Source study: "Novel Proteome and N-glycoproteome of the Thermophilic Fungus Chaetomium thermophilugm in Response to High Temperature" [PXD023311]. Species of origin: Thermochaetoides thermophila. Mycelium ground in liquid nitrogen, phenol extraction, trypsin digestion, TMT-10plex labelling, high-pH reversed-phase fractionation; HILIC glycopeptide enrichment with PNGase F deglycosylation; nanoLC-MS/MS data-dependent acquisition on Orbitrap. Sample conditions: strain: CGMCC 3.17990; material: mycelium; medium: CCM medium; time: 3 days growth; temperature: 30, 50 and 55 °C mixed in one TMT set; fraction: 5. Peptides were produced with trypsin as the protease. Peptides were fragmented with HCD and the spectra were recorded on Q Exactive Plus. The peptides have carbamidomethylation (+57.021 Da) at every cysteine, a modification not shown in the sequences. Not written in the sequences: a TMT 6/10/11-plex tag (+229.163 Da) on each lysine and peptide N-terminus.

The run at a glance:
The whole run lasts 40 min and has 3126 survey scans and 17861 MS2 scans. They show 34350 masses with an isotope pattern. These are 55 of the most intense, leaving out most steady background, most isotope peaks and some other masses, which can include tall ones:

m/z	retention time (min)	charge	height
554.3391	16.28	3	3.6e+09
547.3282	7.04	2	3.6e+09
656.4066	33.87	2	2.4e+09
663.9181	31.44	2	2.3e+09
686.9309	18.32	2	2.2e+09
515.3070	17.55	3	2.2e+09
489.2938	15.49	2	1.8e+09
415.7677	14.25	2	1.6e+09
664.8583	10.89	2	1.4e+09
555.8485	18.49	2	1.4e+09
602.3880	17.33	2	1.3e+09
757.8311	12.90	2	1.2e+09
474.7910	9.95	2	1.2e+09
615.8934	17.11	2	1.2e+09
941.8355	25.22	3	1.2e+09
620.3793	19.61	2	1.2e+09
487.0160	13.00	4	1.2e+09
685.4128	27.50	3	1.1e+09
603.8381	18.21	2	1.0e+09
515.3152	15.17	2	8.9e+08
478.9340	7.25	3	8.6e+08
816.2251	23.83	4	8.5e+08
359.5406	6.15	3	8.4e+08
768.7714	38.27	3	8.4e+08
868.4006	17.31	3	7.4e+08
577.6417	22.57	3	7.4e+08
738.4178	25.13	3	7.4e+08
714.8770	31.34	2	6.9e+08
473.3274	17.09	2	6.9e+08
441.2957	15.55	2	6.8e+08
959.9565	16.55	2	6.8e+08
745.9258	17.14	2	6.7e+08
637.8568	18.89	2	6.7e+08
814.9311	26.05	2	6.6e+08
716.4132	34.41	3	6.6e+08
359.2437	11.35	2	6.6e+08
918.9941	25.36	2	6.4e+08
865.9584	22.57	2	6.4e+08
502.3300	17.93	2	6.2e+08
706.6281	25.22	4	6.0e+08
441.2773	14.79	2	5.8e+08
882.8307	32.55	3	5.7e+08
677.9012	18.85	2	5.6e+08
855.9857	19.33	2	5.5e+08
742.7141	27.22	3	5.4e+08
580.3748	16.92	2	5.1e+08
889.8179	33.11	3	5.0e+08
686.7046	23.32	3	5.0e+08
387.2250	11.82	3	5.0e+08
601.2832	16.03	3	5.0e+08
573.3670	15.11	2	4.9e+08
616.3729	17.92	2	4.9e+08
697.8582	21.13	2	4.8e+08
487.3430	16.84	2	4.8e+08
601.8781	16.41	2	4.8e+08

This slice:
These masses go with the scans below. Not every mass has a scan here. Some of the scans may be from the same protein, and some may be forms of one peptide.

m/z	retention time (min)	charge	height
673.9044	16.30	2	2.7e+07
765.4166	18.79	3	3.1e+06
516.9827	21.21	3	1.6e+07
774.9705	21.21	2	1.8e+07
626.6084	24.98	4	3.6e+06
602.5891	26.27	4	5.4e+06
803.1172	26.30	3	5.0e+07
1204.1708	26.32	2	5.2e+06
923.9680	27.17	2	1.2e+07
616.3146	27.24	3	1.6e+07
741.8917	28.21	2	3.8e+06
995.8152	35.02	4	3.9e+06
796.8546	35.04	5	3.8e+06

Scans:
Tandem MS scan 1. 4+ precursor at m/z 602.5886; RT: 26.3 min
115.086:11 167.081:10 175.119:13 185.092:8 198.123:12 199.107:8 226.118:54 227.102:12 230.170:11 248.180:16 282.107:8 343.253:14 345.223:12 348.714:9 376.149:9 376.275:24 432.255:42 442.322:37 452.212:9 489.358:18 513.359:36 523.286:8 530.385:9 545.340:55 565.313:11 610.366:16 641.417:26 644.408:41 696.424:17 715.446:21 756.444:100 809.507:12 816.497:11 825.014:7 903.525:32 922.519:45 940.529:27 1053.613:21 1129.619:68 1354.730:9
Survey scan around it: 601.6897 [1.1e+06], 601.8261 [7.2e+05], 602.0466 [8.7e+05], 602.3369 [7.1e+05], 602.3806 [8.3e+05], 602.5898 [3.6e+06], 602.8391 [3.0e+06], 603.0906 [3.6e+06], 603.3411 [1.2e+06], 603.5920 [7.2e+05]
Fragment annotation: {"175.119": "y1 +R", "345.223": "y3 +GI", "432.255": "y4 +S", "545.340": "y5 +I", "644.408": "y6 +V", "715.446": "y7 +A", "816.497": "y8 +T", "903.525": "y9 +S", "1129.619": "y11 +PE", "565.313": "y11++", "1354.730": "y13 +PQ", "343.253": "b1 +L", "442.322": "b2 +V", "513.359": "b3 +A", "641.417": "b4 +Q", "756.444": "b5 +D", "940.529": "b7 +PS", "1053.613": "b8 +I", "922.519": "b7-H2O", "167.081": "internal-PS-H2O", "185.092": "internal-PS", "198.123": "internal-PQ-CO", "199.107": "internal-PE-CO", "226.118": "internal-PQ", "227.102": "internal-PE", "452.212": "internal-PQPE", "523.286": "internal-PSIPQ", "230.170": "tag ion"}
Plausible peptides:
* LVAQDPSIPQPESTAVISGIR - 0.99

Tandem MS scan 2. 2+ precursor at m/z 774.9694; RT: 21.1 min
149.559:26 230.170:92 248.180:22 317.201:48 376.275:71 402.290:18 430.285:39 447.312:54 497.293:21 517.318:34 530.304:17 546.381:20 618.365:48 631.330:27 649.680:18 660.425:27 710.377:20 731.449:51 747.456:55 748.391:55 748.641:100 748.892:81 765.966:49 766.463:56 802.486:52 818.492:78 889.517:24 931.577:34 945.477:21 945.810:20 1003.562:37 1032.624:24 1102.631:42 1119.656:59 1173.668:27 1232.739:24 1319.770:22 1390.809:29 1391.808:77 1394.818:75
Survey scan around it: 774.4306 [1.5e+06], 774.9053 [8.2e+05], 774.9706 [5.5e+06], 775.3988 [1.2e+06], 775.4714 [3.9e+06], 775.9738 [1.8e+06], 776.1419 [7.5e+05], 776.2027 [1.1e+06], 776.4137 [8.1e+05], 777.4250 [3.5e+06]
Fragment annotation: {"376.275": "y1 +K", "447.312": "y2 +A", "546.381": "y3 +V", "660.425": "y4 +N", "747.456": "y5 +S", "818.492": "y6 +A", "931.577": "y7 +L", "1032.624": "y8 +T", "1119.656": "y9 +S", "1232.739": "y10 +I", "317.201": "b1 +S", "430.285": "b2 +I", "517.318": "b3 +S", "618.365": "b4 +T", "731.449": "b5 +L", "802.486": "b6 +A", "889.517": "b7 +S", "1003.562": "b8 +N", "1102.631": "b9 +V", "1173.668": "b10 +A", "402.290": "a2", "765.966": "precursor-H2O++", "766.463": "precursor-NH3++", "230.170": "tag ion"}
Plausible peptides:
* SISTLASNVAK - 0.99

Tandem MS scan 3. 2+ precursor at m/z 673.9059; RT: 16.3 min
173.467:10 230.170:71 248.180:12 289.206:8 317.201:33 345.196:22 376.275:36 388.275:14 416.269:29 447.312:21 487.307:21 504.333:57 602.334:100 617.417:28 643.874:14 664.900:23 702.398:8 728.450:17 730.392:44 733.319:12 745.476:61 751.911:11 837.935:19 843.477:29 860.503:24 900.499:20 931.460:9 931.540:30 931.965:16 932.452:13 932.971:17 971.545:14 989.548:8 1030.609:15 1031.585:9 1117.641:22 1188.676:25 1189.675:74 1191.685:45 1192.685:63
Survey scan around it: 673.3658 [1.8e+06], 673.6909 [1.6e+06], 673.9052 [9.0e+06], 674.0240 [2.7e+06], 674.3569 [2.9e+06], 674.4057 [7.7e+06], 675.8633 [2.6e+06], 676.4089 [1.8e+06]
Fragment annotation: {"376.275": "y1 +K", "447.312": "y2 +A", "504.333": "y3 +G", "617.417": "y4 +L", "745.476": "y5 +Q", "860.503": "y6 +D", "931.540": "y7 +A", "1030.609": "y8 +V", "317.201": "b1 +S", "416.269": "b2 +V", "487.307": "b3 +A", "602.334": "b4 +D", "730.392": "b5 +Q", "843.477": "b6 +L", "900.499": "b7 +G", "728.450": "y5-NH3", "289.206": "a1", "388.275": "a2", "702.398": "a5", "664.900": "precursor-H2O++", "230.170": "tag ion"}
Plausible peptides:
* SVADQLGAK - 0.99

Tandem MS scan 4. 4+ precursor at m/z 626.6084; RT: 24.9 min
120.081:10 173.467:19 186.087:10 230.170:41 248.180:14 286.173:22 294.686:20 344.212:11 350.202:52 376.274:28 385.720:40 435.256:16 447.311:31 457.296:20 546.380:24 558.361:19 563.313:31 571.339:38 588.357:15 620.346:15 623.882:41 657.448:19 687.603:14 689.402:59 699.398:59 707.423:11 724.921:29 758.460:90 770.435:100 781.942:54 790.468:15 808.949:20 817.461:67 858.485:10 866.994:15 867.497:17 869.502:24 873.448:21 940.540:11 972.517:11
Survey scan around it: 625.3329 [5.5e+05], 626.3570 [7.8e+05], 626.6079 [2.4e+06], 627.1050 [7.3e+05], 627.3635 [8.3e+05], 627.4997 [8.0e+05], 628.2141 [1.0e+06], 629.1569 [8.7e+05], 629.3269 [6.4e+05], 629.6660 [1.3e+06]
Fragment annotation: {"376.274": "y1 +K", "447.311": "y2 +A", "546.380": "y3 +V", "758.460": "y5 +PD", "558.361": "y6++ +K", "623.882": "y7++ +M", "689.402": "y8++ +M", "724.921": "y9++ +A", "781.942": "y10++ +N", "817.461": "y11++ +A", "866.994": "y12++ +V", "344.212": "b1 +N", "457.296": "b2 +L", "571.339": "b3 +N", "699.398": "b4 +Q", "770.435": "b5 +A", "869.502": "b6 +V", "940.540": "b7 +A", "808.949": "y11-NH3++", "858.485": "y12-NH3++", "186.087": "internal-AN", "620.346": "internal-MMK", "230.170": "tag ion", "867.497": "y12++ isotope"}
Plausible peptides:
* NLNQAVANAMMKPDVAK selected as M+1 - 0.99

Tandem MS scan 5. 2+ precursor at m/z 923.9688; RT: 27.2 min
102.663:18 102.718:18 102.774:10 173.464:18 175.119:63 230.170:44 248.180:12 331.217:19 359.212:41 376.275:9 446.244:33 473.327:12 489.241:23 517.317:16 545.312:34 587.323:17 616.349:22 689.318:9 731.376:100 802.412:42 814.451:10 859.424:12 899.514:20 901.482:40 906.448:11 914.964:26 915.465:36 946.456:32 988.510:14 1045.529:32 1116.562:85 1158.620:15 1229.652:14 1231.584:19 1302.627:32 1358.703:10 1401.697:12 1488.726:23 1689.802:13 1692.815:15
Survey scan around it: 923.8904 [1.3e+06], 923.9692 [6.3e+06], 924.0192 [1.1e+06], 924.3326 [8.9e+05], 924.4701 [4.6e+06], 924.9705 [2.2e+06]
Fragment annotation: {"175.119": "y1 +R", "489.241": "y4 +QAD", "689.318": "y6 +AE", "859.424": "y8 +GL", "946.456": "y9 +S", "1116.562": "y11 +AV", "1231.584": "y12 +D", "1302.627": "y13 +A", "1401.697": "y14 +V", "1488.726": "y15 +S", "359.212": "b1 +E", "446.244": "b2 +S", "545.312": "b3 +V", "616.349": "b4 +A", "731.376": "b5 +D", "802.412": "b6 +A", "901.482": "b7 +V", "988.510": "b8 +S", "1045.529": "b9 +G", "1158.620": "b10 +L", "1229.652": "b11 +A", "1358.703": "b12 +E", "331.217": "a1", "517.317": "a3", "914.964": "precursor-H2O++", "230.170": "tag ion", "915.465": "precursor-H2O++ isotope"}
Plausible peptides:
* ESVADAVSGLAEQADR - 0.99

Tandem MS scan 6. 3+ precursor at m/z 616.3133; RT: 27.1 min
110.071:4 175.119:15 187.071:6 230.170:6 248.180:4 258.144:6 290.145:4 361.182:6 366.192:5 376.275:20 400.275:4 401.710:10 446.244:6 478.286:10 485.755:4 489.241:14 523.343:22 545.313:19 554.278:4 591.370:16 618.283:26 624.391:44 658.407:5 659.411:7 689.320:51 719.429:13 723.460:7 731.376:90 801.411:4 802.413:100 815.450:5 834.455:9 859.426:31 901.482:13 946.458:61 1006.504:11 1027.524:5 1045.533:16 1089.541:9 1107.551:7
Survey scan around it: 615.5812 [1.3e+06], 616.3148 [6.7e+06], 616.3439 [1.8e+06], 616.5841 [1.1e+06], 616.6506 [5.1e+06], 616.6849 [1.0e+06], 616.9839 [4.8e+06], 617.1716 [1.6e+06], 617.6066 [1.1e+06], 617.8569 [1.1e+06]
Same neutral mass as scan 5, in a different charge state and at about the same time. Shared peaks include scan 5's b6, b7, b9, y1, y4, y6, y8 and y9.
Fragment annotation: {"175.119": "y1 +R", "290.145": "y2 +D", "361.182": "y3 +A", "489.241": "y4 +Q", "618.283": "y5 +E", "689.320": "y6 +A", "401.710": "y7++ +L", "859.426": "y8 +G", "946.458": "y9 +S", "446.244": "b2 +ES", "545.313": "b3 +V", "731.376": "b5 +AD", "802.413": "b6 +A", "901.482": "b7 +V", "1045.533": "b9 +SG", "1027.524": "b9-H2O", "187.071": "internal-AD", "258.144": "internal-SVA", "230.170": "tag ion"}
Plausible peptides:
* ESVADAVSGLAEQADR - 0.99

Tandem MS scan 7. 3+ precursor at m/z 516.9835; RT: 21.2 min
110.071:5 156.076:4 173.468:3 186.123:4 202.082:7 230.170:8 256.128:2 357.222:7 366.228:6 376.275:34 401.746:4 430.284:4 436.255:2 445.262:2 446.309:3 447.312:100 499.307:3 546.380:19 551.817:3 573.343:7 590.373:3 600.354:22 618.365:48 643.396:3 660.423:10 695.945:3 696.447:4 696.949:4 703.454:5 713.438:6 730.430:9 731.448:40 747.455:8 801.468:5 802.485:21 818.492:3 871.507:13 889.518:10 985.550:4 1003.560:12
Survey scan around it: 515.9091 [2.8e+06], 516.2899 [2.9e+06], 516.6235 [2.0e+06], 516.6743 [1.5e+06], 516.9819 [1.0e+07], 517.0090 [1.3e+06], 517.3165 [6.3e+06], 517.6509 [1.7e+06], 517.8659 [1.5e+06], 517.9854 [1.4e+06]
Same neutral mass as scan 2, at another charge and at about the same time. Shared peaks include scan 2's b7, b8, y1, y2, y3, y4, y5 and y6.
Fragment annotation: {"376.275": "y1 +K", "447.312": "y2 +A", "546.380": "y3 +V", "660.423": "y4 +N", "747.455": "y5 +S", "818.492": "y6 +A", "430.284": "b2 +SI", "618.365": "b4 +ST", "731.448": "b5 +L", "802.485": "b6 +A", "889.518": "b7 +S", "1003.560": "b8 +N", "643.396": "y4-NH3", "730.430": "y5-NH3", "801.468": "y6-NH3", "551.817": "y9-NH3++", "499.307": "b3-H2O", "600.354": "b4-H2O", "713.438": "b5-H2O", "871.507": "b7-H2O", "985.550": "b8-H2O", "590.373": "a4", "703.454": "a5", "202.082": "internal-SN", "230.170": "tag ion"}
Plausible peptides:
* SISTLASNVAK - 0.99

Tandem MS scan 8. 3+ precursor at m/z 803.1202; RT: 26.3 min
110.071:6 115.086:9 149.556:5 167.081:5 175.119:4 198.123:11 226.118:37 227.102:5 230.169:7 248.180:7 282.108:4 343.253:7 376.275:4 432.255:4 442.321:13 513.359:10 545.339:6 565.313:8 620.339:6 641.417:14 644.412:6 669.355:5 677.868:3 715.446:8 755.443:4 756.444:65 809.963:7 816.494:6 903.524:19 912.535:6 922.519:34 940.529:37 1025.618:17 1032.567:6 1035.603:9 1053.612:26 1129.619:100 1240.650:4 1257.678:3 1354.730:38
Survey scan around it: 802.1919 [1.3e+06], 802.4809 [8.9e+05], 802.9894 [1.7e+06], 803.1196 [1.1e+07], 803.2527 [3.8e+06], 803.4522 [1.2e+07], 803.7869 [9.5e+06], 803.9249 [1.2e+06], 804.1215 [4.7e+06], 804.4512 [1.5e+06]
Same neutral mass as scan 1, at another charge and at about the same time. Recurring here: scan 1's y5, y6, y7, y8, y9, y11, y11++ and y13.
Fragment annotation: {"175.119": "y1 +R", "432.255": "y4 +SGI", "545.339": "y5 +I", "644.412": "y6 +V", "715.446": "y7 +A", "816.494": "y8 +T", "903.524": "y9 +S", "1032.567": "y10 +E", "1129.619": "y11 +P", "565.313": "y11++", "1257.678": "y12 +Q", "1354.730": "y13 +P", "677.868": "y13++", "343.253": "b1 +L", "442.321": "b2 +V", "513.359": "b3 +A", "641.417": "b4 +Q", "756.444": "b5 +D", "940.529": "b7 +PS", "1053.612": "b8 +I", "1240.650": "y12-NH3", "620.339": "y12-H2O++", "669.355": "y13-NH3++", "922.519": "b7-H2O", "1035.603": "b8-H2O", "912.535": "a7", "1025.618": "a8", "198.123": "internal-PQ-CO", "226.118": "internal-PQ", "227.102": "internal-PE", "230.169": "tag ion"}
Plausible peptides:
* LVAQDPSIPQPESTAVISGIR - 0.99

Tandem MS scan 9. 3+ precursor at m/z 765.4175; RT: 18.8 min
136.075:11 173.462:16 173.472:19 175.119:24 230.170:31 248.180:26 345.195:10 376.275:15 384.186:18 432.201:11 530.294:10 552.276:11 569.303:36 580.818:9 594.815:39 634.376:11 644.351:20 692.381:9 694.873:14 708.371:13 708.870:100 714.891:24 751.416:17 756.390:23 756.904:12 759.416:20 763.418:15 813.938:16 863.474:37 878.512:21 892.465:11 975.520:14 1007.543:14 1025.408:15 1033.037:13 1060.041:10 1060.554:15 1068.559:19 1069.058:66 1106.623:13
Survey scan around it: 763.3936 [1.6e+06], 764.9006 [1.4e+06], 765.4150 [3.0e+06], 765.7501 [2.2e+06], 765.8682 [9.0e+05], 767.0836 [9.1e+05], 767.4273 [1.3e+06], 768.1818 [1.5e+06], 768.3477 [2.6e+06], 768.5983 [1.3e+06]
Fragment annotation: {"175.119": "y1 +R", "569.303": "y5", "878.512": "y8 +LPV", "1007.543": "y9 +E", "1106.623": "y10 +V", "975.520": "y15++", "345.195": "b1 +D", "530.294": "b5++", "594.815": "b6++ +E", "644.351": "b7++ +V", "708.870": "b8++ +E", "813.938": "b10++ +LP", "863.474": "b11++ +V", "1060.554": "b15++", "384.186": "y3-NH3", "552.276": "y5-NH3", "756.904": "b9-NH3++", "759.416": "precursor-H2O+++", "230.170": "tag ion"}
Plausible peptides:
* DNNKEEVELPVPAPER - 0.99

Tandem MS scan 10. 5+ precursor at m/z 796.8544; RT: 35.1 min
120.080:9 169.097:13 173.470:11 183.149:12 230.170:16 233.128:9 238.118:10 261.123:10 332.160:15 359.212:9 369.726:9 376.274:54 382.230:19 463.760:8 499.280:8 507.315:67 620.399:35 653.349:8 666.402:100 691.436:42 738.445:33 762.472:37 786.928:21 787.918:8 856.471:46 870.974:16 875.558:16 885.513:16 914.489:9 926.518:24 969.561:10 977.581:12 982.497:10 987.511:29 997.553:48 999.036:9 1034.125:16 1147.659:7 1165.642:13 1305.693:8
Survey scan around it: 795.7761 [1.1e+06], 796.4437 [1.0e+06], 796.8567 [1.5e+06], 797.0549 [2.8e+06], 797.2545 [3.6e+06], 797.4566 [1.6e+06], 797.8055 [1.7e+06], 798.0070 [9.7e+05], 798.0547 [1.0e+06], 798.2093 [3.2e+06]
Fragment annotation: {"376.274": "y1 +K", "507.315": "y2 +M", "620.399": "y3 +L", "691.436": "y4 +A", "762.472": "y5 +A", "875.558": "y6 +L", "359.212": "b1 +E", "666.402": "b4 +PPL", "926.518": "b6 +PY", "997.553": "b7 +A", "1165.642": "b9 +PA", "969.561": "a7", "169.097": "internal-AP", "233.128": "internal-PY-CO", "261.123": "internal-PY", "332.160": "internal-PYA", "230.170": "tag ion"}
Plausible peptides:
* EPPLPYAPAPIGPPPVIHAPAPAAADPTGLLAALMK - 0.90

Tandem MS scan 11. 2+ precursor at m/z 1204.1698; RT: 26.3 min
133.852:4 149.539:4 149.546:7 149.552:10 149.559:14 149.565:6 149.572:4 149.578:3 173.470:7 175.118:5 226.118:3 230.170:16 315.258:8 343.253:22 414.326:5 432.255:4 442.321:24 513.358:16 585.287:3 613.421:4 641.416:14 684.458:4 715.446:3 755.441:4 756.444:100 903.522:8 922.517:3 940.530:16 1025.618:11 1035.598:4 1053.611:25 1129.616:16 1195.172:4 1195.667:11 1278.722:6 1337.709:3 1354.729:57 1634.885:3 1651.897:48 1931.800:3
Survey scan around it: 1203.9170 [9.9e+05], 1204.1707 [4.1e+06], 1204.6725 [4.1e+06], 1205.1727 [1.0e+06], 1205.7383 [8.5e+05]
Same neutral mass as scan 1, in a different charge state and at about the same time. Shared peaks include that scan's b7, b8, y1, y4, y7, y9, y11 and y13.
Fragment annotation: {"175.118": "y1 +R", "432.255": "y4 +SGI", "715.446": "y7 +AVI", "903.522": "y9 +ST", "1129.616": "y11 +PE", "1354.729": "y13 +PQ", "1651.897": "y16 +PSI", "343.253": "b1 +L", "442.321": "b2 +V", "513.358": "b3 +A", "641.416": "b4 +Q", "756.444": "b5 +D", "940.530": "b7 +PS", "1053.611": "b8 +I", "1278.722": "b10 +PQ", "1337.709": "y13-NH3", "922.517": "b7-H2O", "1035.598": "b8-H2O", "315.258": "a1", "414.326": "a2", "613.421": "a4", "1025.618": "a8", "1195.172": "precursor-H2O++", "1195.667": "precursor-NH3++", "226.118": "internal-PQ", "585.287": "internal-PESTAV", "230.170": "tag ion"}
Plausible peptides:
* LVAQDPSIPQPESTAVISGIR - 0.99

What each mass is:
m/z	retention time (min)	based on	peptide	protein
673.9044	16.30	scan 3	SVADQLGAK	EDC4-like protein pdc1 beta-propeller domain-containing protein (G0RYS4)
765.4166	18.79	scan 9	DNNKEEVELPVPAPER	EDC4-like protein pdc1 beta-propeller domain-containing protein (G0RYS4)
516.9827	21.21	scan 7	SISTLASNVAK	EDC4-like protein pdc1 beta-propeller domain-containing protein (G0RYS4)
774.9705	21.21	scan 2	SISTLASNVAK	EDC4-like protein pdc1 beta-propeller domain-containing protein (G0RYS4)
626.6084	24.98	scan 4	NLNQAVANAMMKPDVAK selected as M+1	EDC4-like protein pdc1 beta-propeller domain-containing protein (G0RYS4)
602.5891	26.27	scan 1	LVAQDPSIPQPESTAVISGIR	EDC4-like protein pdc1 beta-propeller domain-containing protein (G0RYS4)
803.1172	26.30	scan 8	LVAQDPSIPQPESTAVISGIR	EDC4-like protein pdc1 beta-propeller domain-containing protein (G0RYS4)
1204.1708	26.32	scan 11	LVAQDPSIPQPESTAVISGIR	EDC4-like protein pdc1 beta-propeller domain-containing protein (G0RYS4)
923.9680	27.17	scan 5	ESVADAVSGLAEQADR	EDC4-like protein pdc1 beta-propeller domain-containing protein (G0RYS4)
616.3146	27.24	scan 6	ESVADAVSGLAEQADR	EDC4-like protein pdc1 beta-propeller domain-containing protein (G0RYS4)
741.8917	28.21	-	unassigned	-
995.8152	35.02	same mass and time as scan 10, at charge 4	EPPLPYAPAPIGPPPVIHAPAPAAADPTGLLAALMK	EDC4-like protein pdc1 beta-propeller domain-containing protein (G0RYS4)
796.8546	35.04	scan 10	EPPLPYAPAPIGPPPVIHAPAPAAADPTGLLAALMK	EDC4-like protein pdc1 beta-propeller domain-containing protein (G0RYS4)

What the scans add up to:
- Scans 1, 2, 3, 4, 5, 6, 7, 8, 9, 10 and 11: 7 peptides of EDC4-like protein pdc1 beta-propeller domain-containing protein (CTHT_0007720, G0RYS4, Chaetomium thermophilum). These scans cover residues 165-200, 420-435, 904-924, 1069-1084, 1256-1264, 1279-1295 and 1320-1330 of its 1659 residues.